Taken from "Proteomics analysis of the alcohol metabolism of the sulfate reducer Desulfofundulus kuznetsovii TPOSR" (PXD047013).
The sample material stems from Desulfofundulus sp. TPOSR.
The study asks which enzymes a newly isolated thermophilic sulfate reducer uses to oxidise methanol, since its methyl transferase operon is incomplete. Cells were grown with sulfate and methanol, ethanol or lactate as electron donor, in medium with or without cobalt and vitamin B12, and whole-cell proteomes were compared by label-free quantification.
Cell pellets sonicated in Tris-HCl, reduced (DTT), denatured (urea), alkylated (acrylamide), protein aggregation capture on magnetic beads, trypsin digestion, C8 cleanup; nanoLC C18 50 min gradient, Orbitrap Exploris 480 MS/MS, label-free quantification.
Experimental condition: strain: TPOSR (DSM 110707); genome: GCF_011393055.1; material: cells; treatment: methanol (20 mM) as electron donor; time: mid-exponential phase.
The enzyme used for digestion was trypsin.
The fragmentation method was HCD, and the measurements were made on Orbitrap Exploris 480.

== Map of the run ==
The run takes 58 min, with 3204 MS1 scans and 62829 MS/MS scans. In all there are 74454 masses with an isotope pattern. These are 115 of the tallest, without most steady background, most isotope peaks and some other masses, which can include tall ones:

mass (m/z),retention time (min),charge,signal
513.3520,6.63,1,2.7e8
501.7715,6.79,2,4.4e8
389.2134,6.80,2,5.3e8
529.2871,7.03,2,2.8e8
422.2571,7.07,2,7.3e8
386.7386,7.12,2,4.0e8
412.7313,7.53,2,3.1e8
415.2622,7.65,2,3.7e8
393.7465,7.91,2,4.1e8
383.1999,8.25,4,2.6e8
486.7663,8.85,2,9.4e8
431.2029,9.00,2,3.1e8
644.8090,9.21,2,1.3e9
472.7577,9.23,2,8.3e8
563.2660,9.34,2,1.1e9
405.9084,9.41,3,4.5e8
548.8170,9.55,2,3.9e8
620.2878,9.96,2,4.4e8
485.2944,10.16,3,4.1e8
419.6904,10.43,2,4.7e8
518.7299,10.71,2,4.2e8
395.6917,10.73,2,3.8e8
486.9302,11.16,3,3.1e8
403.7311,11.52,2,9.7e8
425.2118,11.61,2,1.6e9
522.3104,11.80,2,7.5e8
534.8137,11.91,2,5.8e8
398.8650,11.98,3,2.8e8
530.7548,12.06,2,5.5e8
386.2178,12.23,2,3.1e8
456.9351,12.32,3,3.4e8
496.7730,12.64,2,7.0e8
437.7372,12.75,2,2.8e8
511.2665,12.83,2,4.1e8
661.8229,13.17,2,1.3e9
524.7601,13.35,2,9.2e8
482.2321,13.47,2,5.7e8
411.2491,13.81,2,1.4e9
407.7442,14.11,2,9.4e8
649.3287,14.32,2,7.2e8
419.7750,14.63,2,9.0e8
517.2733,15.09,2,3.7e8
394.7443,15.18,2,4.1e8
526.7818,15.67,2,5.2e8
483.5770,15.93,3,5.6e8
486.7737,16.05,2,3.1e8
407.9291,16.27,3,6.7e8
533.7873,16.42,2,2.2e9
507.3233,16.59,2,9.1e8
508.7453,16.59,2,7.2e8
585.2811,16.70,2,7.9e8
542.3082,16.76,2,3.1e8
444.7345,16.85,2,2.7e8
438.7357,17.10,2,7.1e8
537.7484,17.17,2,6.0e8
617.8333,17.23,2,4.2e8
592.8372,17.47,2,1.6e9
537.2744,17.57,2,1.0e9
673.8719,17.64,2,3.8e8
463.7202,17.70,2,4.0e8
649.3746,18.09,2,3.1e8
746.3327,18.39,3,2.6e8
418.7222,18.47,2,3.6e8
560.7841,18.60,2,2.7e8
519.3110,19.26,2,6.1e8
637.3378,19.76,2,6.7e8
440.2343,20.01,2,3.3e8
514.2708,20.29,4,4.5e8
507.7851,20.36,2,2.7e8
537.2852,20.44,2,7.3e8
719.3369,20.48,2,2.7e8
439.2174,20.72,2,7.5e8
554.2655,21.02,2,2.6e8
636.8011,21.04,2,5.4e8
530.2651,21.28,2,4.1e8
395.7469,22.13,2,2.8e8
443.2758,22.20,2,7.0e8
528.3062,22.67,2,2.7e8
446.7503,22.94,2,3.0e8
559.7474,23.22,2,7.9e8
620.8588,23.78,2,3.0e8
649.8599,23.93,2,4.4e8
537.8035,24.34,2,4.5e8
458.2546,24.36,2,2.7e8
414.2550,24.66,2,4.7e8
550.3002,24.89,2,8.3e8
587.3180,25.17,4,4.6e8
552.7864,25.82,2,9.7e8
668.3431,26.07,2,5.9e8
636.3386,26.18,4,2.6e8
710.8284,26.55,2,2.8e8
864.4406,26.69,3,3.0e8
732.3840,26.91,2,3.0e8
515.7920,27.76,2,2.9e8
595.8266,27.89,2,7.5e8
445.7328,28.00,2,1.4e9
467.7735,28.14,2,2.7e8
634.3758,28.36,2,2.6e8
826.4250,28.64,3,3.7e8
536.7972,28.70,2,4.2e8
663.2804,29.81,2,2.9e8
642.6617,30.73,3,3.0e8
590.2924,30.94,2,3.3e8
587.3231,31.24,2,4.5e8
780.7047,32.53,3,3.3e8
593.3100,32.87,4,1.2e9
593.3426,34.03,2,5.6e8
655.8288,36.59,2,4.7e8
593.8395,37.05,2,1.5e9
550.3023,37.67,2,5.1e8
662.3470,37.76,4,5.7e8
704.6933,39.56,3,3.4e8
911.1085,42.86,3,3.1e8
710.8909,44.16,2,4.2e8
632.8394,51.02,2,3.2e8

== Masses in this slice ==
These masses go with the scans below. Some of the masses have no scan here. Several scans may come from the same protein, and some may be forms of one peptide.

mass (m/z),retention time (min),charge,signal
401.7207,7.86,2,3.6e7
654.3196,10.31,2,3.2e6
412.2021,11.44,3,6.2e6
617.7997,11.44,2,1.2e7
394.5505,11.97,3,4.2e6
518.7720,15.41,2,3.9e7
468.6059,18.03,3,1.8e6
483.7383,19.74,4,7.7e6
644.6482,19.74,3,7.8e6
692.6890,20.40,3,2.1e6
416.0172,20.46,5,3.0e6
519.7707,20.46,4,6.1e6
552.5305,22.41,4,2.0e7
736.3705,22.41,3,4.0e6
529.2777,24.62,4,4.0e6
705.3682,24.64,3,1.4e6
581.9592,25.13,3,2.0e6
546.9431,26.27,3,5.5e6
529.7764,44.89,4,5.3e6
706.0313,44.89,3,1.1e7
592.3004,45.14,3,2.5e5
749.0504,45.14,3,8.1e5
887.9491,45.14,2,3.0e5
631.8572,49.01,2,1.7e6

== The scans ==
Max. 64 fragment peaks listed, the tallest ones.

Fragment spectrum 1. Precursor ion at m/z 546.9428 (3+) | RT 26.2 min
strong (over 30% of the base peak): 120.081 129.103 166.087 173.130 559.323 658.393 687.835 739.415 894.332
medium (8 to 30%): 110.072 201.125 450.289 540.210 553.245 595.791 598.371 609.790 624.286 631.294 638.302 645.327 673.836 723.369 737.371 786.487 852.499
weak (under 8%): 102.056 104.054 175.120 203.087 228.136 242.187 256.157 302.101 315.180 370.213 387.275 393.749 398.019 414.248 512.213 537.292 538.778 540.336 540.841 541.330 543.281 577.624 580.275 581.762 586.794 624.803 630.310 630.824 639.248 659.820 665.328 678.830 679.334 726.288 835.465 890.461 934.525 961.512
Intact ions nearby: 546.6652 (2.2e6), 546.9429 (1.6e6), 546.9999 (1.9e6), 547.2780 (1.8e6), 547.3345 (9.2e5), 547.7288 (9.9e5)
Suggested sequence: DGETHWKHGGIVGVF (prob. 99%)
Protein: Dissimilatory sulfite reductase alpha subunit (SAMN02745219_00872, A0A1M6D9M2, Desulfofundulus thermosubterraneus)
Annotation:
166.09 → y1
302.10 → b3
540.21 → b5
726.29 → b6
553.25 → b10^2+
609.79 → b11^2+
687.84 → b13^2+
737.37 → b14^2+
678.83 → b13-H2O^2+
512.21 → a5
228.14 → int GGI
102.06 → Imm-E
110.07 → Imm-H
120.08 → Imm-F
679.33 → b13-H2O^2+ iso1

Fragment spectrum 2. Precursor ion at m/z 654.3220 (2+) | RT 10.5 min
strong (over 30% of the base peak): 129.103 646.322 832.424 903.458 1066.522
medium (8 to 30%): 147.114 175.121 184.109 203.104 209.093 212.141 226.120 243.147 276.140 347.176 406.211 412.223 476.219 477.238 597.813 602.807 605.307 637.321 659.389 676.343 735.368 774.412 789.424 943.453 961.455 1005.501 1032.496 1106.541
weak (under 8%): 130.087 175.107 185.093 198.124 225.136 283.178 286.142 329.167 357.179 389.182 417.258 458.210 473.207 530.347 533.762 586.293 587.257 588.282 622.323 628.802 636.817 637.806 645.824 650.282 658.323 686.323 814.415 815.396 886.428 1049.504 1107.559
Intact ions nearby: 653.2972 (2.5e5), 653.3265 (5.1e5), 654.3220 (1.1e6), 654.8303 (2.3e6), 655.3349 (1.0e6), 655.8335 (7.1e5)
Suggested sequence: M(ox)KAEPPYDNVK (prob. 99%)
Protein: Dissimilatory sulfite reductase alpha subunit (SAMN02745219_00872, A0A1M6D9M2, Desulfofundulus thermosubterraneus)
Annotation:
147.11 → y1
735.37 → y6
832.42 → y7
961.46 → y8
1032.50 → y9
276.14 → b2
347.18 → b3
476.22 → b4
129.10 → y1-H2O
130.09 → y1-NH3
814.42 → y7-H2O
815.40 → y7-NH3
943.45 → y8-H2O
212.14 → b2-CH4SO
283.18 → b3-CH4SO
329.17 → b3-H2O
412.22 → b4-CH4SO
458.21 → b4-H2O
622.32 → prec-CH4SO^2+
473.21 → int PPYD

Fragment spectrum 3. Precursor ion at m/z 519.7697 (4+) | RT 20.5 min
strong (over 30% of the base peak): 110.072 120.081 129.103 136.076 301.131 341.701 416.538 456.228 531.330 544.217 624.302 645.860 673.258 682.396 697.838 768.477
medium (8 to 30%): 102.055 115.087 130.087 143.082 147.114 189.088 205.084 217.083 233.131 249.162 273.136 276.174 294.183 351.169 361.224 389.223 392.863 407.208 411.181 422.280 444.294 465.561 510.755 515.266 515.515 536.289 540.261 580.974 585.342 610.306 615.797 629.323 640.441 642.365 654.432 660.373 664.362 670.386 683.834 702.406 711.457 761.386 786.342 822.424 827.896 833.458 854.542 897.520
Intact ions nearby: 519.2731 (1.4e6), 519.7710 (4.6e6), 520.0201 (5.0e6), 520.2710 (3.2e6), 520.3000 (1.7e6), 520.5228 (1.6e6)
Suggested sequence: HYQDELHRPAFPYKFK (prob. 99%)
Protein: Dissimilatory sulfite reductase alpha subunit (SAMN02745219_00872, A0A1M6D9M2, Desulfofundulus thermosubterraneus)
Annotation:
147.11 → y1
294.18 → y2
422.28 → y3
585.34 → y4
682.40 → y5
341.70 → y5^2+
645.86 → y10^2+
702.41 → y11^2+
301.13 → b2
544.22 → b4
673.26 → b5
786.34 → b6
540.26 → b8^2+
392.86 → b9^3+
624.30 → b10^2+
416.54 → b10^3+
697.84 → b11^2+
465.56 → b11^3+
827.90 → b13^2+
129.10 → y1-H2O
130.09 → y1-NH3
276.17 → y2-H2O
411.18 → b3-H2O
615.80 → b10-NH3^2+
273.14 → a2
515.27 → prec-H2O^4+
515.52 → prec-NH3^4+
389.22 → int PYK
536.29 → int FPYK
102.06 → Imm-E
110.07 → Imm-H
120.08 → Imm-F
136.08 → Imm-Y

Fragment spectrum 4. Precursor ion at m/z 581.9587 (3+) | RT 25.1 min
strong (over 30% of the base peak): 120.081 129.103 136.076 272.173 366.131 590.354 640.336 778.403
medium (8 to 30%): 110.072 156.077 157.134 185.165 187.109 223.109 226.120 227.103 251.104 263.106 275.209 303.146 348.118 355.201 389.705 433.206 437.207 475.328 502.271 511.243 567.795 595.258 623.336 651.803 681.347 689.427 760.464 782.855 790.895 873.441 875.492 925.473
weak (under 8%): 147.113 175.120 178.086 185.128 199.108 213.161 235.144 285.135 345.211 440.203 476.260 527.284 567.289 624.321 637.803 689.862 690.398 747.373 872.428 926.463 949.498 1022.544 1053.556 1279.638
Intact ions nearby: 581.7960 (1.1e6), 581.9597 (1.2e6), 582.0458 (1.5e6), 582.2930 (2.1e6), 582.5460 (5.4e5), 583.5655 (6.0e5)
Suggested sequence: YSDVPEKFPGIAHFH (prob. 99%)
Protein: Dissimilatory sulfite reductase alpha subunit (SAMN02745219_00872, A0A1M6D9M2, Desulfofundulus thermosubterraneus)
Annotation:
156.08 → y1
303.15 → y2
440.20 → y3
511.24 → y4
624.32 → y5
681.35 → y6
778.40 → y7
389.71 → y7^2+
925.47 → y8
1053.56 → y9
527.28 → y9^2+
1279.64 → y11
640.34 → y11^2+
689.86 → y12^2+
747.37 → y13^2+
790.90 → y14^2+
251.10 → b2
366.13 → b3
285.14 → y2-H2O
348.12 → b3-H2O
223.11 → a2
872.43 → prec^2+
157.13 → int IA-CO
185.13 → int IA
199.11 → int PE-CO
227.10 → int PE
355.20 → int PEK
476.26 → int PGIAH
502.27 → int PEKF
623.34 → int PGIAHF
110.07 → Imm-H
120.08 → Imm-F
136.08 → Imm-Y

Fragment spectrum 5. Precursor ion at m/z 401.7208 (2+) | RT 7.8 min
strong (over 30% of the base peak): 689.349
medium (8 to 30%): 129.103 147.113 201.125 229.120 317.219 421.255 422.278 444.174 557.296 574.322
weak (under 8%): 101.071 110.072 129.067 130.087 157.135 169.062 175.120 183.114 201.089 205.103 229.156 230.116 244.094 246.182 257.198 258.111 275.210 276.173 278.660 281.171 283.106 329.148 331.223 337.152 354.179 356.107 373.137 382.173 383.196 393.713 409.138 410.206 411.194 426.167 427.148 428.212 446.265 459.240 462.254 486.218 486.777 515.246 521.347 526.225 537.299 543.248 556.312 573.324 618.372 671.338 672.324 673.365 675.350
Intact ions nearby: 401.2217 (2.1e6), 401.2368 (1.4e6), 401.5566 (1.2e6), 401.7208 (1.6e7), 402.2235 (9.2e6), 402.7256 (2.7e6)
Suggested sequence: IDQEAVK (prob. 99%)
Protein: Dissimilatory sulfite reductase alpha subunit (SAMN02745219_00872, A0A1M6D9M2, Desulfofundulus thermosubterraneus)
Annotation:
147.11 → y1
246.18 → y2
317.22 → y3
446.27 → y4
574.32 → y5
689.35 → y6
229.12 → b2
486.22 → b4
129.10 → y1-H2O
130.09 → y1-NH3
229.16 → y2-NH3
556.31 → y5-H2O
557.30 → y5-NH3
278.66 → y5-H2O^2+
671.34 → y6-H2O
672.32 → y6-NH3
201.13 → a2
201.09 → int EA
230.12 → int QE-CO
244.09 → int DQ
258.11 → int QE
329.15 → int QEA
373.14 → int DQE
428.21 → int QEAV
444.17 → int DQEA
101.07 → Imm-Q

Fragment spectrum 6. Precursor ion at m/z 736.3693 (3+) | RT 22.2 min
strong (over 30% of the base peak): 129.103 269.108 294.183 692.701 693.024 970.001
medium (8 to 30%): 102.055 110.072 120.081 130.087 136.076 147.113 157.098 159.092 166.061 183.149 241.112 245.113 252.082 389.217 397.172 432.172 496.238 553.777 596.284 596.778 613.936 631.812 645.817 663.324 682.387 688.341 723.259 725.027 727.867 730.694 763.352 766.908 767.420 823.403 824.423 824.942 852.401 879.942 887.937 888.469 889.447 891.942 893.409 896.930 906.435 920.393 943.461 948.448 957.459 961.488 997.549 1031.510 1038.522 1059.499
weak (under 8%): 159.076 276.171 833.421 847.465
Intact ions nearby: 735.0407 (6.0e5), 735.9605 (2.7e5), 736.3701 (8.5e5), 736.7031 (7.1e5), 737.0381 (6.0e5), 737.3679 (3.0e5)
Relative to scan 3, this peptide measures about 131.04 Da heavier. Recurring here: scan 3's y1, y2 and y5. Moved by the same mass, divided by the ion's charge: that scan's b2 to 432.17 (b3 here), b11^2+ to 763.35 (b12^2+ here), b13^2+ to 893.41 (b14^2+ here).
Suggested sequence: MHYQDELHRPAFPYKFK (prob. 99%)
Protein: Dissimilatory sulfite reductase alpha subunit (SAMN02745219_00872, A0A1M6D9M2, Desulfofundulus thermosubterraneus)
Annotation:
147.11 → y1
294.18 → y2
682.39 → y5
997.55 → y8
766.91 → y12^2+
824.42 → y13^2+
888.47 → y14^2+
970.00 → y15^2+
1038.52 → y16^2+
269.11 → b2
432.17 → b3
763.35 → b12^2+
893.41 → b14^2+
957.46 → b15^2+
129.10 → y1-H2O
130.09 → y1-NH3
276.17 → y2-H2O
879.94 → y14-NH3^2+
961.49 → y15-NH3^2+
596.78 → b9-H2O^2+
948.45 → b15-H2O^2+
241.11 → a2
730.69 → prec-NH3^3+
389.22 → int PYK
102.06 → Imm-E
110.07 → Imm-H
120.08 → Imm-F
136.08 → Imm-Y

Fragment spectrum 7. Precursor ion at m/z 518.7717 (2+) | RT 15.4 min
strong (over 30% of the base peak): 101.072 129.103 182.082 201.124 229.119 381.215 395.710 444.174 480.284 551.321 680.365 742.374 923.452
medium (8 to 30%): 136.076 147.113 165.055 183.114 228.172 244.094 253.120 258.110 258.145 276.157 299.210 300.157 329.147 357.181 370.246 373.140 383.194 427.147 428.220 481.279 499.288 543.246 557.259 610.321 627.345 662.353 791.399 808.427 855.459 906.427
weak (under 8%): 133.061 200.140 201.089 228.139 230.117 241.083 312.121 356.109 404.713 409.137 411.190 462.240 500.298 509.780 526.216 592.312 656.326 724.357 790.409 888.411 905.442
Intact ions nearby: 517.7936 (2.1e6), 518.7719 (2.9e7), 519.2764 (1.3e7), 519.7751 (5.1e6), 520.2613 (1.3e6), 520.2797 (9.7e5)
Against scan 5, the neutral mass is about 234.10 Da heavier. Shared peaks include scan 5's b2. Moved by the same mass: scan 5's y1 to 381.22 (y3 here), y2 to 480.28 (y4 here), y3 to 551.32 (y5 here), y4 to 680.37 (y6 here), y5 to 808.43 (y7 here).
Suggested sequence: IDQEAVKAY (prob. 99%)
Protein: Dissimilatory sulfite reductase alpha subunit (SAMN02745219_00872, A0A1M6D9M2, Desulfofundulus thermosubterraneus)
Annotation:
182.08 → y1
253.12 → y2
381.22 → y3
480.28 → y4
551.32 → y5
680.37 → y6
808.43 → y7
404.71 → y7^2+
923.45 → y8
229.12 → b2
357.18 → b3
557.26 → b5
656.33 → b6
855.46 → b8
662.35 → y6-H2O
790.41 → y7-H2O
791.40 → y7-NH3
395.71 → y7-H2O^2+
905.44 → y8-H2O
906.43 → y8-NH3
201.12 → a2
200.14 → int KA
201.09 → int EA
228.17 → int VK
244.09 → int DQ
258.11 → int QE
299.21 → int AVK
300.16 → int EAV
329.15 → int QEA
370.25 → int AVKA
373.14 → int DQE
444.17 → int DQEA
101.07 → Imm-Q
136.08 → Imm-Y

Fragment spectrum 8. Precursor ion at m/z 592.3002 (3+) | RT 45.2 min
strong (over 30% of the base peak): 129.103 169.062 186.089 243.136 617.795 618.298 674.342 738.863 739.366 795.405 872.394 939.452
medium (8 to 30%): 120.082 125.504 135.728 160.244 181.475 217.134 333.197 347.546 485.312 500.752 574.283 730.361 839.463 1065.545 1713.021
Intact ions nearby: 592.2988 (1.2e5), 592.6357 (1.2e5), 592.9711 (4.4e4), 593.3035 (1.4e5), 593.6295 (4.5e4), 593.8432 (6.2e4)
Suggested sequence: GQLELSFKDGETHWK (prob. 99%)
Protein: Dissimilatory sulfite reductase alpha subunit (SAMN02745219_00872, A0A1M6D9M2, Desulfofundulus thermosubterraneus)
Annotation:
333.20 → y2
872.39 → y7
500.75 → y8^2+
574.28 → y9^2+
617.80 → y10^2+
674.34 → y11^2+
738.86 → y12^2+
795.41 → y13^2+
186.09 → b2
129.10 → y1-H2O
169.06 → b2-NH3
243.14 → int LE
120.08 → Imm-F
618.30 → y10^2+ iso1
739.37 → y12^2+ iso1

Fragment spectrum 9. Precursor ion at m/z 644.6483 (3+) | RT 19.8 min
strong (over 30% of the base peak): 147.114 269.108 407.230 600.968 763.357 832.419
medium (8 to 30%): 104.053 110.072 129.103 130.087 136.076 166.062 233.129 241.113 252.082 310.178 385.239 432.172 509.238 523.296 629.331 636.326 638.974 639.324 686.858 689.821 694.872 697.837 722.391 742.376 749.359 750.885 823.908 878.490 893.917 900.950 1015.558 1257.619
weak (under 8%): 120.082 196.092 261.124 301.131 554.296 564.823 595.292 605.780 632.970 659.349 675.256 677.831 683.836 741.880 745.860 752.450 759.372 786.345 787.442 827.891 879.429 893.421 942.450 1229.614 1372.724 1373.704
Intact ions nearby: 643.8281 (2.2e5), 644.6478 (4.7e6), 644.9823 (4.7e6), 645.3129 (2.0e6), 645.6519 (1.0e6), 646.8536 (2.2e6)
Against scan 6, the neutral mass is about 275.16 Da lighter. Shared peaks include that scan's b2, b3, b12^2+, b14^2+ and y1. Shifted by that mass, divided by the ion's charge: scan 6's y5 to 407.23 (y3 here), y8 to 722.39 (y6 here), y13^2+ to 686.86 (y11^2+ here), y14^2+ to 750.89 (y12^2+ here), y15^2+ to 832.42 (y13^2+ here).
Suggested sequence: MHYQDELHRPAFPYK (prob. 99%)
Protein: Dissimilatory sulfite reductase alpha subunit (SAMN02745219_00872, A0A1M6D9M2, Desulfofundulus thermosubterraneus)
Annotation:
147.11 → y1
310.18 → y2
407.23 → y3
554.30 → y4
722.39 → y6
878.49 → y7
1015.56 → y8
564.82 → y9^2+
1372.72 → y11
686.86 → y11^2+
750.89 → y12^2+
832.42 → y13^2+
900.95 → y14^2+
600.97 → y14^3+
269.11 → b2
432.17 → b3
675.26 → b5
605.78 → b9^2+
689.82 → b11^2+
763.36 → b12^2+
893.42 → b14^2+
129.10 → y1-H2O
130.09 → y1-NH3
741.88 → y12-H2O^2+
742.38 → y12-NH3^2+
823.91 → y13-NH3^2+
241.11 → a2
638.97 → prec-NH3^3+
233.13 → int PY-CO
261.12 → int PY
301.13 → int HY
104.05 → Imm-M
110.07 → Imm-H
120.08 → Imm-F
136.08 → Imm-Y
893.92 → b14^2+ iso1

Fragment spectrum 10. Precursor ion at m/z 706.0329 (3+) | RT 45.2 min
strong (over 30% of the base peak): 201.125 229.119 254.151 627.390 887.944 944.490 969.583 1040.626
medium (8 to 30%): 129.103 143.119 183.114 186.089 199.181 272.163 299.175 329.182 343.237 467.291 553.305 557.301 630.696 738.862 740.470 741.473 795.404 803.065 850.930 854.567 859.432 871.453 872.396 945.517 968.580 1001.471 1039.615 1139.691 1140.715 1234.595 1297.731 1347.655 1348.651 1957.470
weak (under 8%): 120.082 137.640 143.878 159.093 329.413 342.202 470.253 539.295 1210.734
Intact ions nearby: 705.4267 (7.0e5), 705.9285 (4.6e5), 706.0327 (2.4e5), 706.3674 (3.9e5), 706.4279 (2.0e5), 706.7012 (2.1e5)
Relative to scan 8, this peptide measures about 341.20 Da heavier. The peaks in common include scan 8's y7, y12^2+ and y13^2+.
Suggested sequence: DLLGQLELSFKDGETHWK (prob. 99%)
Protein: Dissimilatory sulfite reductase alpha subunit (SAMN02745219_00872, A0A1M6D9M2, Desulfofundulus thermosubterraneus)
Annotation:
470.25 → y3
872.40 → y7
1234.60 → y10
738.86 → y12^2+
795.40 → y13^2+
859.43 → y14^2+
887.94 → y15^2+
944.49 → y16^2+
229.12 → b2
342.20 → b3
129.10 → y1-H2O
850.93 → y14-NH3^2+
201.13 → a2
186.09 → int GQ
120.08 → Imm-F
159.09 → Imm-W

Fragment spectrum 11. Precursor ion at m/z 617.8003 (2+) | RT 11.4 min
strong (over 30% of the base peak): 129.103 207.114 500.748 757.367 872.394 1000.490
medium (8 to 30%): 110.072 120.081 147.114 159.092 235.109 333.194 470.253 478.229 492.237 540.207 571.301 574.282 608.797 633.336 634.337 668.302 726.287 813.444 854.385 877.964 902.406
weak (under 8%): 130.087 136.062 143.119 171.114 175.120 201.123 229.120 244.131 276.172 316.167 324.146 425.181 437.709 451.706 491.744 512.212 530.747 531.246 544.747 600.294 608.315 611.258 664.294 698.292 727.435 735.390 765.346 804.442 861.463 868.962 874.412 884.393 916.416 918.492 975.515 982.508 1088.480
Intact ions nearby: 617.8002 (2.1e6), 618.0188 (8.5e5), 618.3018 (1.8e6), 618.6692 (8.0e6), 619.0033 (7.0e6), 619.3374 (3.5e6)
Against scan 8, the neutral mass is about 540.29 Da lighter. The peaks in common include scan 8's y2, y7, y8^2+ and y9^2+.
Suggested sequence: SFKDGETHWK (prob. 99%)
Protein: Dissimilatory sulfite reductase alpha subunit (SAMN02745219_00872, A0A1M6D9M2, Desulfofundulus thermosubterraneus)
Annotation:
147.11 → y1
333.19 → y2
470.25 → y3
571.30 → y4
757.37 → y6
872.39 → y7
1000.49 → y8
500.75 → y8^2+
574.28 → y9^2+
235.11 → b2
478.23 → b4
664.29 → b6
765.35 → b7
902.41 → b8
451.71 → b8^2+
1088.48 → b9
544.75 → b9^2+
129.10 → y1-H2O
130.09 → y1-NH3
316.17 → y2-NH3
854.39 → y7-H2O
491.74 → y8-H2O^2+
492.24 → y8-NH3^2+
884.39 → b8-H2O
207.11 → a2
874.41 → a8
608.80 → prec-H2O^2+
244.13 → int KD
276.17 → int FK
324.15 → int HW
425.18 → int GETH
110.07 → Imm-H
120.08 → Imm-F
159.09 → Imm-W

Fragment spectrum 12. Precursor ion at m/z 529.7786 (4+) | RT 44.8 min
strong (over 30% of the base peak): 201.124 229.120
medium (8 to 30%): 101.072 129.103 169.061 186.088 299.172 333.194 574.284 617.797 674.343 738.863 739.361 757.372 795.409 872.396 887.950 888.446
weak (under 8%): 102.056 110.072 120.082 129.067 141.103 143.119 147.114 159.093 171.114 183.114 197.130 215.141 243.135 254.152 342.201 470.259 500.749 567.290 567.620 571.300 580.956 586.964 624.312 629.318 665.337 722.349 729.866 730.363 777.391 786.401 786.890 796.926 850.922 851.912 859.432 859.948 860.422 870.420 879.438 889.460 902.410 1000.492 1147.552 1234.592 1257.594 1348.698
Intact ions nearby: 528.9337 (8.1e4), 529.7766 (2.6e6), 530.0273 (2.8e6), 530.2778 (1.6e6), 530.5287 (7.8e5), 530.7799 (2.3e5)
Same neutral mass as scan 10, in a different charge state and at about the same time. Recurring here: scan 10's b3, y3, y7, y10, y12^2+, y13^2+, y14^2+ and y15^2+.
Suggested sequence: DLLGQLELSFKDGETHWK (prob. 99%)
Protein: Dissimilatory sulfite reductase alpha subunit (SAMN02745219_00872, A0A1M6D9M2, Desulfofundulus thermosubterraneus)
Annotation:
147.11 → y1
333.19 → y2
470.26 → y3
571.30 → y4
757.37 → y6
872.40 → y7
1000.49 → y8
500.75 → y8^2+
1147.55 → y9
574.28 → y9^2+
1234.59 → y10
617.80 → y10^2+
674.34 → y11^2+
738.86 → y12^2+
795.41 → y13^2+
859.43 → y14^2+
887.95 → y15^2+
229.12 → b2
342.20 → b3
129.10 → y1-H2O
739.36 → y6-H2O
665.34 → y11-H2O^2+
729.87 → y12-H2O^2+
786.40 → y13-H2O^2+
786.89 → y13-NH3^2+
850.92 → y14-NH3^2+
879.44 → y15-NH3^2+
201.12 → a2
143.12 → int LG-CO
171.11 → int LG
186.09 → int GQ
215.14 → int LE-CO
243.14 → int LE
299.17 → int LGQ
101.07 → Imm-Q
102.06 → Imm-E
110.07 → Imm-H
120.08 → Imm-F
159.09 → Imm-W
730.36 → y12-H2O^2+ iso1
888.45 → y15^2+ iso1

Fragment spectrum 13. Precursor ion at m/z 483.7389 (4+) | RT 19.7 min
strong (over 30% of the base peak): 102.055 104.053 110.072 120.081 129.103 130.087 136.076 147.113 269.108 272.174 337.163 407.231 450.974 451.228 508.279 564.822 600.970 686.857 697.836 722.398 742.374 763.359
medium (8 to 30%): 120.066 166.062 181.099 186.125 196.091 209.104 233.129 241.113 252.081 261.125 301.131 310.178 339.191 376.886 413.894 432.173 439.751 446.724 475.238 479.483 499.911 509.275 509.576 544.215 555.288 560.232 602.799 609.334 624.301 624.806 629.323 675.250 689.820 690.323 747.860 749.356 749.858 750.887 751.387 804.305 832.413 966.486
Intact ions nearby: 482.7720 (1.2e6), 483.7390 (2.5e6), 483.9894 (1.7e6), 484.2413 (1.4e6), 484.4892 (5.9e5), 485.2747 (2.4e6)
The same neutral mass as scan 9, at another charge and at about the same time. The peaks in common include scan 9's y2, y3, y6, y9^2+, y11^2+, y12^2+, y13^2+ and y14^3+.
Suggested sequence: MHYQDELHRPAFPYK (prob. 99%)
Protein: Dissimilatory sulfite reductase alpha subunit (SAMN02745219_00872, A0A1M6D9M2, Desulfofundulus thermosubterraneus)
Annotation:
147.11 → y1
310.18 → y2
407.23 → y3
722.40 → y6
439.75 → y7^2+
508.28 → y8^2+
339.19 → y8^3+
564.82 → y9^2+
376.89 → y9^3+
686.86 → y11^2+
750.89 → y12^2+
832.41 → y13^2+
555.29 → y13^3+
600.97 → y14^3+
269.11 → b2
432.17 → b3
560.23 → b4
675.25 → b5
804.31 → b6
689.82 → b11^2+
763.36 → b12^2+
129.10 → y1-H2O
130.09 → y1-NH3
742.37 → y12-NH3^2+
241.11 → a2
479.48 → prec-NH3^4+
233.13 → int PY-CO
261.13 → int PY
301.13 → int HY
544.22 → int HYQD
102.06 → Imm-E
104.05 → Imm-M
110.07 → Imm-H
120.08 → Imm-F
136.08 → Imm-Y
690.32 → b11^2+ iso1
751.39 → y12^2+ iso1

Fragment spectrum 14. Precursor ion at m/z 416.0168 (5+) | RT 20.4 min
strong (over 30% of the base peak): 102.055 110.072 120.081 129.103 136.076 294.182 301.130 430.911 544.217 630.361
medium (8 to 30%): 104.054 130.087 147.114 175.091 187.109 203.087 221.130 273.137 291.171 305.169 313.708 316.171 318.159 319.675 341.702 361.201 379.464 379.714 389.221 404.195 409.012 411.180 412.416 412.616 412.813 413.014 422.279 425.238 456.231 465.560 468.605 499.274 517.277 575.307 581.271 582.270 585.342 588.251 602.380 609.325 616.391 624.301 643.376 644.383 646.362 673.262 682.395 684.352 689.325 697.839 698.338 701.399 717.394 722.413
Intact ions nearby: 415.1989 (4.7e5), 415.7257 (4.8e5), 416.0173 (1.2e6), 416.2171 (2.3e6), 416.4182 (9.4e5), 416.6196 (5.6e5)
Same neutral mass as scan 3, in a different charge state and at about the same time. The peaks in common include that scan's b11^2+, b11^3+, y1, y2, y3, y4, y5 and y5^2+.
Suggested sequence: HYQDELHRPAFPYKFK (prob. 99%)
Protein: Dissimilatory sulfite reductase alpha subunit (SAMN02745219_00872, A0A1M6D9M2, Desulfofundulus thermosubterraneus)
Annotation:
147.11 → y1
294.18 → y2
422.28 → y3
585.34 → y4
682.40 → y5
341.70 → y5^2+
430.91 → y10^3+
468.61 → y11^3+
301.13 → b2
544.22 → b4
673.26 → b5
624.30 → b10^2+
697.84 → b11^2+
465.56 → b11^3+
129.10 → y1-H2O
130.09 → y1-NH3
411.18 → b3-H2O
689.33 → b11-NH3^2+
273.14 → a2
412.42 → prec-H2O^5+
389.22 → int PYK
102.06 → Imm-E
110.07 → Imm-H
120.08 → Imm-F
136.08 → Imm-Y
412.62 → prec-H2O^5+ iso1
412.81 → prec-H2O^5+ iso2
413.01 → prec-H2O^5+ iso3
698.34 → b11^2+ iso1

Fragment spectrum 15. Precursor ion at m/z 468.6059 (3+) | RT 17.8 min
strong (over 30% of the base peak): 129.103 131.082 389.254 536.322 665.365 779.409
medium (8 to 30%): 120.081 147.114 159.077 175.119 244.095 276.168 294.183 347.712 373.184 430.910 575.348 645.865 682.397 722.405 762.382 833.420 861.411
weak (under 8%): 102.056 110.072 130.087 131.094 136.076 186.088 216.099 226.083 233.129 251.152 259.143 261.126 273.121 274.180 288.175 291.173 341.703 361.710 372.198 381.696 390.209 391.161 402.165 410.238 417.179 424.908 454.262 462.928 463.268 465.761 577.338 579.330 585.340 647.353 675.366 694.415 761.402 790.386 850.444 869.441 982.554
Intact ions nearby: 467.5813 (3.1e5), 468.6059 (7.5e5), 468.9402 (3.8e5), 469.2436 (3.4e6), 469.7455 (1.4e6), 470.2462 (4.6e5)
Relative to scan 14, this peptide measures about 672.25 Da lighter. Shared peaks include that scan's y1, y2, y4, y5, y5^2+ and y10^3+. Moved by the same mass, divided by the ion's charge: that scan's b10^2+ to 288.18 (b5^2+ here), b11^2+ to 361.71 (b6^2+ here).
Suggested sequence: LHRPAFPYKFK (prob. 99%)
Protein: Dissimilatory sulfite reductase alpha subunit (SAMN02745219_00872, A0A1M6D9M2, Desulfofundulus thermosubterraneus)
Annotation:
147.11 → y1
294.18 → y2
585.34 → y4
682.40 → y5
341.70 → y5^2+
577.34 → y9^2+
645.87 → y10^2+
430.91 → y10^3+
251.15 → b2
575.35 → b5
288.18 → b5^2+
722.41 → b6
361.71 → b6^2+
410.24 → b7^2+
129.10 → y1-H2O
130.09 → y1-NH3
665.37 → y5-NH3
694.42 → a6
462.93 → prec-NH3^3+
110.07 → Imm-H
120.08 → Imm-F
136.08 → Imm-Y

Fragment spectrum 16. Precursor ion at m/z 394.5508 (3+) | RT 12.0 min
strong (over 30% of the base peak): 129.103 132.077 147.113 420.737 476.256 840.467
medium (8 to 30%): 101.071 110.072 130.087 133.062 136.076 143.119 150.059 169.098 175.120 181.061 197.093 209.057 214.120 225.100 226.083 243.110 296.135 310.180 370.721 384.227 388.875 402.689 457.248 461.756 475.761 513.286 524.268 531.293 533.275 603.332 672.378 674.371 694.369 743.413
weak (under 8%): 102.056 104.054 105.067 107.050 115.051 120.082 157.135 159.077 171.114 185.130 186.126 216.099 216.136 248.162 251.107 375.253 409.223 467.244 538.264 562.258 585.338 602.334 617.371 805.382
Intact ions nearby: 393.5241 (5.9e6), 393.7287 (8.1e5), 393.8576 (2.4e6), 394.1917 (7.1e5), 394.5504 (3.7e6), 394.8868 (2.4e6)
Suggested sequence: VNQPASKFYK (prob. 99%)
Protein: Dissimilatory sulfite reductase alpha subunit (SAMN02745219_00872, A0A1M6D9M2, Desulfofundulus thermosubterraneus)
Annotation:
147.11 → y1
310.18 → y2
457.25 → y3
585.34 → y4
672.38 → y5
743.41 → y6
840.47 → y7
420.74 → y7^2+
214.12 → b2
129.10 → y1-H2O
130.09 → y1-NH3
475.76 → y8-H2O^2+
476.26 → y8-NH3^2+
533.28 → y9-NH3^2+
197.09 → b2-NH3
186.13 → a2
388.88 → prec-NH3^3+
159.08 → int AS
169.10 → int PA
216.14 → int SK
243.11 → int NQ
384.23 → int PASK
531.29 → int PASKF
101.07 → Imm-Q
120.08 → Imm-F
136.08 → Imm-Y

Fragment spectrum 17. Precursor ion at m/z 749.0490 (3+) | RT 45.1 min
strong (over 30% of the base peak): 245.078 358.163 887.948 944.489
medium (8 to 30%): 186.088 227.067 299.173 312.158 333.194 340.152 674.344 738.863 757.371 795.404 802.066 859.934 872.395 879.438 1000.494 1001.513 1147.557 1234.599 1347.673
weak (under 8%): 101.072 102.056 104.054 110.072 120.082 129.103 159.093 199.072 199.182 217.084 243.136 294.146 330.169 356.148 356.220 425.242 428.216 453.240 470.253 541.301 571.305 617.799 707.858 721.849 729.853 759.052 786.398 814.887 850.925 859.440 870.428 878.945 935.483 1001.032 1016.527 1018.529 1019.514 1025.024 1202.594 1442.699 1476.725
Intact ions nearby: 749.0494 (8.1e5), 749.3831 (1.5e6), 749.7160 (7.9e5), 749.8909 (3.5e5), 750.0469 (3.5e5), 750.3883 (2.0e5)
Relative to scan 12, the neutral mass is about 129.04 Da heavier. Shared peaks include scan 12's y9, y10, y10^2+, y11^2+, y12^2+, y13^2+, y14^2+ and y15^2+. Shifted by that mass: scan 12's b2 to 358.16 (b3 here).
Suggested sequence: EDLLGQLELSFKDGETHWK (prob. 99%)
Protein: Dissimilatory sulfite reductase alpha subunit (SAMN02745219_00872, A0A1M6D9M2, Desulfofundulus thermosubterraneus)
Annotation:
333.19 → y2
470.25 → y3
571.31 → y4
757.37 → y6
872.40 → y7
1000.49 → y8
1147.56 → y9
1234.60 → y10
617.80 → y10^2+
1347.67 → y11
674.34 → y11^2+
1476.73 → y12
738.86 → y12^2+
795.40 → y13^2+
859.44 → y14^2+
887.95 → y15^2+
944.49 → y16^2+
1001.03 → y17^2+
245.08 → b2
358.16 → b3
129.10 → y1-H2O
729.85 → y12-H2O^2+
786.40 → y13-H2O^2+
850.93 → y14-NH3^2+
878.95 → y15-H2O^2+
935.48 → y16-H2O^2+
227.07 → b2-H2O
340.15 → b3-H2O
453.24 → b4-H2O
879.44 → b16-H2O^2+
102.06 → a1
217.08 → a2
330.17 → a3
186.09 → int GQ
243.14 → int LE
299.17 → int LGQ
356.22 → int LEL
428.22 → int GQLE
101.07 → Imm-Q
110.07 → Imm-H
120.08 → Imm-F
159.09 → Imm-W
859.93 → y14^2+ iso1

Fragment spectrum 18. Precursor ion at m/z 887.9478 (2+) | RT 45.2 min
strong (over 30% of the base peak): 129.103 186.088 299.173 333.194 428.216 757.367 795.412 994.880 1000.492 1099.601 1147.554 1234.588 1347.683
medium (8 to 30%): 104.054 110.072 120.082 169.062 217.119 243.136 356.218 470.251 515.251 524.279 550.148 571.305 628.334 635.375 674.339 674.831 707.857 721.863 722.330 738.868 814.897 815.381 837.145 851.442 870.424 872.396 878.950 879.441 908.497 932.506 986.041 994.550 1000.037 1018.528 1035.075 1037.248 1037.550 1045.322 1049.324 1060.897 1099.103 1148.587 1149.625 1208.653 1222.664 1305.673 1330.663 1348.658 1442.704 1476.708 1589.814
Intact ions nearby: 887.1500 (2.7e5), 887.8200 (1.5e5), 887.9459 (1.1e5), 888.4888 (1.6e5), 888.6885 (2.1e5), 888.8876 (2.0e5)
The same neutral mass as scan 8, in a different charge state and at about the same time. The peaks in common include scan 8's b2, y2, y7, y11^2+, y12^2+ and y13^2+.
Suggested sequence: GQLELSFKDGETHWK (prob. 99%)
Protein: Dissimilatory sulfite reductase alpha subunit (SAMN02745219_00872, A0A1M6D9M2, Desulfofundulus thermosubterraneus)
Annotation:
333.19 → y2
470.25 → y3
571.31 → y4
757.37 → y6
872.40 → y7
1000.49 → y8
1147.55 → y9
1234.59 → y10
1347.68 → y11
674.34 → y11^2+
1476.71 → y12
738.87 → y12^2+
1589.81 → y13
795.41 → y13^2+
186.09 → b2
299.17 → b3
428.22 → b4
628.33 → b6
1018.53 → b9
1442.70 → b13
721.86 → b13^2+
814.90 → b14^2+
129.10 → y1-H2O
1330.66 → y11-NH3
169.06 → b2-NH3
524.28 → b5-NH3
878.95 → prec-H2O^2+
879.44 → prec-NH3^2+
243.14 → int LE
356.22 → int LEL
110.07 → Imm-H
120.08 → Imm-F

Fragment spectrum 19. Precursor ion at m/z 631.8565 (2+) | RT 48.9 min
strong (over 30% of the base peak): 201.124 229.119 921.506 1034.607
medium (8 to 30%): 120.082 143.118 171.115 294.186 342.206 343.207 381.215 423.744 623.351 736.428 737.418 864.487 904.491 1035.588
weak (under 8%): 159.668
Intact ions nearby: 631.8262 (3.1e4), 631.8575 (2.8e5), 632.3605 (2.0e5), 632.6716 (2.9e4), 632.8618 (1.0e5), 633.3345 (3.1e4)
Compared with scan 10, this peptide measures about 853.38 Da lighter. The peaks in common include scan 10's b2 and b3. Moved by the same mass: that scan's y10 to 381.22 (y3 here).
Suggested sequence: DLLGQLELSFK (prob. 99%)
Protein: Dissimilatory sulfite reductase alpha subunit (SAMN02745219_00872, A0A1M6D9M2, Desulfofundulus thermosubterraneus)
Annotation:
294.19 → y2
381.22 → y3
623.35 → y5
736.43 → y6
864.49 → y7
921.51 → y8
1034.61 → y9
229.12 → b2
342.21 → b3
423.74 → y7-H2O^2+
904.49 → y8-NH3
201.12 → a2
143.12 → int LG-CO
171.12 → int LG
120.08 → Imm-F

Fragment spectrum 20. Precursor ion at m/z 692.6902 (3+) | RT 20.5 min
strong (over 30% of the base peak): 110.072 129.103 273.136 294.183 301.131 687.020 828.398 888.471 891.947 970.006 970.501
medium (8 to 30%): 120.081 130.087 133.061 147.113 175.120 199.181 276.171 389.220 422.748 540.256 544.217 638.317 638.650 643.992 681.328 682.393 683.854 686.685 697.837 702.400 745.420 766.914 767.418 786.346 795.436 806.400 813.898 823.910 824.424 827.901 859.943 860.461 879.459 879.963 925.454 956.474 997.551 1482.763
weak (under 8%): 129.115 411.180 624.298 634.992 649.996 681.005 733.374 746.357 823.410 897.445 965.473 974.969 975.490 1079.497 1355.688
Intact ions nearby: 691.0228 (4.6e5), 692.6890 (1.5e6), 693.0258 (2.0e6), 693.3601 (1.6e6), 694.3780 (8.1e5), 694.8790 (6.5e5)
Same neutral mass as scan 3, in a different charge state and at about the same time. The peaks in common include scan 3's b8^2+, b10^2+, b11^2+, b13^2+, y1, y2, y5 and y11^2+.
Suggested sequence: HYQDELHRPAFPYKFK (prob. 99%)
Protein: Dissimilatory sulfite reductase alpha subunit (SAMN02745219_00872, A0A1M6D9M2, Desulfofundulus thermosubterraneus)
Annotation:
147.11 → y1
294.18 → y2
682.39 → y5
997.55 → y8
702.40 → y11^2+
766.91 → y12^2+
824.42 → y13^2+
888.47 → y14^2+
970.01 → y15^2+
301.13 → b2
544.22 → b4
786.35 → b6
1079.50 → b8
540.26 → b8^2+
624.30 → b10^2+
697.84 → b11^2+
746.36 → b12^2+
827.90 → b13^2+
891.95 → b14^2+
965.47 → b15^2+
129.10 → y1-H2O
130.09 → y1-NH3
276.17 → y2-H2O
879.46 → y14-H2O^2+
879.96 → y14-NH3^2+
411.18 → b3-H2O
956.47 → b15-H2O^2+
273.14 → a2
686.69 → prec-H2O^3+
687.02 → prec-NH3^3+
389.22 → int PYK
110.07 → Imm-H
120.08 → Imm-F
129.12 → Imm-R
767.42 → y12^2+ iso1
828.40 → b13^2+ iso1
970.50 → y15^2+ iso1

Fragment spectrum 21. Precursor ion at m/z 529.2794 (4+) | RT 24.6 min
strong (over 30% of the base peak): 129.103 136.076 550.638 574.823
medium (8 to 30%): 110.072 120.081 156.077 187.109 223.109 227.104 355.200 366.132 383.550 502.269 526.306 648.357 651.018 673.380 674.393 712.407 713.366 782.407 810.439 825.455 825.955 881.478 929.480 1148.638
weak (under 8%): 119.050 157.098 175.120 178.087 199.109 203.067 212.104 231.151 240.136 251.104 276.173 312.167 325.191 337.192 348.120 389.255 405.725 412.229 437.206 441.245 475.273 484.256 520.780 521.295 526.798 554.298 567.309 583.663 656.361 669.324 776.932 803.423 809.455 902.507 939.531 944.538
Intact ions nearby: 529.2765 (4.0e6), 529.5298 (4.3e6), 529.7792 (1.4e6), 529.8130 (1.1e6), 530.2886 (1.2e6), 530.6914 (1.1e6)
Against scan 4, the neutral mass is about 370.23 Da heavier. Recurring here: scan 4's b2 and b3. Shifted by that mass: scan 4's y1 to 526.31 (y4 here), y2 to 673.38 (y5 here), y3 to 810.44 (y6 here), y4 to 881.48 (y7 here), y7 to 1148.64 (y10 here).
Suggested sequence: YSDVPEKFPGIAHFHTIR (prob. 99%)
Protein: Dissimilatory sulfite reductase alpha subunit (SAMN02745219_00872, A0A1M6D9M2, Desulfofundulus thermosubterraneus)
Annotation:
175.12 → y1
389.26 → y3
526.31 → y4
673.38 → y5
337.19 → y5^2+
810.44 → y6
405.73 → y6^2+
881.48 → y7
441.25 → y7^2+
1148.64 → y10
574.82 → y10^2+
383.55 → y10^3+
648.36 → y11^2+
712.41 → y12^2+
475.27 → y12^3+
776.93 → y13^2+
825.46 → y14^2+
550.64 → y14^3+
583.66 → y15^3+
651.02 → y17^3+
251.10 → b2
366.13 → b3
656.36 → y5-NH3
348.12 → b3-H2O
223.11 → a2
199.11 → int PE-CO
203.07 → int SD
227.10 → int PE
276.17 → int KF
355.20 → int PEK
502.27 → int PEKF
110.07 → Imm-H
120.08 → Imm-F
136.08 → Imm-Y
825.96 → y14^2+ iso1

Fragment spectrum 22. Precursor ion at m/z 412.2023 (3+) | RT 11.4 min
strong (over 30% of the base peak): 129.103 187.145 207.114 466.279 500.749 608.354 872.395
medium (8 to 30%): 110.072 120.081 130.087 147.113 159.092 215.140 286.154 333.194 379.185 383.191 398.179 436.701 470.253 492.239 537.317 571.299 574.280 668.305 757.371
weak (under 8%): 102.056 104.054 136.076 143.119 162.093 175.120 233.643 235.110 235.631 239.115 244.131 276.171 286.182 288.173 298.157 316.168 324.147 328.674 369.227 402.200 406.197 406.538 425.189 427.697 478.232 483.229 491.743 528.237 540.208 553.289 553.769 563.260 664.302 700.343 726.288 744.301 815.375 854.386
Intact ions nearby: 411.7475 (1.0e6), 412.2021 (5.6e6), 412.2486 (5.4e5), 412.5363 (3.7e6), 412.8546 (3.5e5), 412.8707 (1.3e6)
Same neutral mass as scan 11, at another charge and at about the same time. The peaks in common include scan 11's y1, y2, y3, y4, y6, y7, y8^2+ and y9^2+.
Suggested sequence: SFKDGETHWK (prob. 99%)
Protein: Dissimilatory sulfite reductase alpha subunit (SAMN02745219_00872, A0A1M6D9M2, Desulfofundulus thermosubterraneus)
Annotation:
147.11 → y1
333.19 → y2
470.25 → y3
235.63 → y3^2+
571.30 → y4
286.15 → y4^2+
700.34 → y5
757.37 → y6
379.19 → y6^2+
872.40 → y7
436.70 → y7^2+
500.75 → y8^2+
574.28 → y9^2+
383.19 → y9^3+
235.11 → b2
478.23 → b4
664.30 → b6
129.10 → y1-H2O
130.09 → y1-NH3
316.17 → y2-NH3
553.29 → y4-H2O
854.39 → y7-H2O
427.70 → y7-H2O^2+
491.74 → y8-H2O^2+
492.24 → y8-NH3^2+
207.11 → a2
406.20 → prec-H2O^3+
239.12 → int TH
244.13 → int KD
276.17 → int FK
324.15 → int HW
102.06 → Imm-E
110.07 → Imm-H
120.08 → Imm-F
159.09 → Imm-W

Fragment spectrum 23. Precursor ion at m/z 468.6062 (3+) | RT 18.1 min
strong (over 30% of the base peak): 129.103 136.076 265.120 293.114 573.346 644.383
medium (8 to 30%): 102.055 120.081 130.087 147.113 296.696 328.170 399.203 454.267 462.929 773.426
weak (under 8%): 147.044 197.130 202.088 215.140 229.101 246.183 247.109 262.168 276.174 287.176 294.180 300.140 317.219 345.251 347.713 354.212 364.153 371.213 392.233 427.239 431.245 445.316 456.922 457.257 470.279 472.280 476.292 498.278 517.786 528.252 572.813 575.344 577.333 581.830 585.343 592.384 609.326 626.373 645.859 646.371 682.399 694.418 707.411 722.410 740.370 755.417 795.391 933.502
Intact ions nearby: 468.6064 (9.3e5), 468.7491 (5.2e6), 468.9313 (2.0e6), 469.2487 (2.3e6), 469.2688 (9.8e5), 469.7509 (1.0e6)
Same precursor as scan 15 and at about the same time. Shared peaks include scan 15's b5, b6, y1, y2, y4, y5, y9^2+ and y10^2+.
Suggested sequence: LHRPAFPYKFK (prob. 95%)
Protein: Dissimilatory sulfite reductase alpha subunit (SAMN02745219_00872, A0A1M6D9M2, Desulfofundulus thermosubterraneus)
Annotation:
147.11 → y1
294.18 → y2
585.34 → y4
682.40 → y5
577.33 → y9^2+
645.86 → y10^2+
575.34 → b5
722.41 → b6
129.10 → y1-H2O
130.09 → y1-NH3
276.17 → y2-H2O
694.42 → a6
462.93 → prec-NH3^3+
120.08 → Imm-F
136.08 → Imm-Y

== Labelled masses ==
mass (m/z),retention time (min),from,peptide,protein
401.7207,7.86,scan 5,IDQEAVK,Dissimilatory sulfite reductase alpha subunit (A0A1M6D9M2)
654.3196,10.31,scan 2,M(ox)KAEPPYDNVK,Dissimilatory sulfite reductase alpha subunit (A0A1M6D9M2)
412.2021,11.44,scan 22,SFKDGETHWK,Dissimilatory sulfite reductase alpha subunit (A0A1M6D9M2)
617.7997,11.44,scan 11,SFKDGETHWK,Dissimilatory sulfite reductase alpha subunit (A0A1M6D9M2)
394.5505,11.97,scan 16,VNQPASKFYK,Dissimilatory sulfite reductase alpha subunit (A0A1M6D9M2)
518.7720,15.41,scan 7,IDQEAVKAY,Dissimilatory sulfite reductase alpha subunit (A0A1M6D9M2)
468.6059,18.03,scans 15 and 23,LHRPAFPYKFK,Dissimilatory sulfite reductase alpha subunit (A0A1M6D9M2)
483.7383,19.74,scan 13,MHYQDELHRPAFPYK,Dissimilatory sulfite reductase alpha subunit (A0A1M6D9M2)
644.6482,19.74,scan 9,MHYQDELHRPAFPYK,Dissimilatory sulfite reductase alpha subunit (A0A1M6D9M2)
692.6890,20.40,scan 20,HYQDELHRPAFPYKFK,Dissimilatory sulfite reductase alpha subunit (A0A1M6D9M2)
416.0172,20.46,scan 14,HYQDELHRPAFPYKFK,Dissimilatory sulfite reductase alpha subunit (A0A1M6D9M2)
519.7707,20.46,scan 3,HYQDELHRPAFPYKFK,Dissimilatory sulfite reductase alpha subunit (A0A1M6D9M2)
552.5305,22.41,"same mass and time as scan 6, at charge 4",MHYQDELHRPAFPYKFK,Dissimilatory sulfite reductase alpha subunit (A0A1M6D9M2)
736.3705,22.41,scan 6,MHYQDELHRPAFPYKFK,Dissimilatory sulfite reductase alpha subunit (A0A1M6D9M2)
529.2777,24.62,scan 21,YSDVPEKFPGIAHFHTIR,Dissimilatory sulfite reductase alpha subunit (A0A1M6D9M2)
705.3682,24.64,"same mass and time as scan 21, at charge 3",YSDVPEKFPGIAHFHTIR,Dissimilatory sulfite reductase alpha subunit (A0A1M6D9M2)
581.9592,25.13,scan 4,YSDVPEKFPGIAHFH,Dissimilatory sulfite reductase alpha subunit (A0A1M6D9M2)
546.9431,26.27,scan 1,DGETHWKHGGIVGVF,Dissimilatory sulfite reductase alpha subunit (A0A1M6D9M2)
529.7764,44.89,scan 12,DLLGQLELSFKDGETHWK,Dissimilatory sulfite reductase alpha subunit (A0A1M6D9M2)
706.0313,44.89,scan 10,DLLGQLELSFKDGETHWK,Dissimilatory sulfite reductase alpha subunit (A0A1M6D9M2)
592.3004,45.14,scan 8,GQLELSFKDGETHWK,Dissimilatory sulfite reductase alpha subunit (A0A1M6D9M2)
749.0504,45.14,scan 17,EDLLGQLELSFKDGETHWK,Dissimilatory sulfite reductase alpha subunit (A0A1M6D9M2)
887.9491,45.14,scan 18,GQLELSFKDGETHWK,Dissimilatory sulfite reductase alpha subunit (A0A1M6D9M2)
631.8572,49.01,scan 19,DLLGQLELSFK,Dissimilatory sulfite reductase alpha subunit (A0A1M6D9M2)

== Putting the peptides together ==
- Scans 1, 2, 3, 4, 5, 6, 7, 8, 9, 10, 11, 12, 13, 14, 15, 16, 17, 18, 19, 20, 21, 22 and 23: 16 peptides of Dissimilatory sulfite reductase alpha subunit (SAMN02745219_00872, A0A1M6D9M2, Desulfofundulus thermosubterraneus). These scans cover residues 82-108, 118-145, 233-249, 280-288 and 383-393 of its 471 residues.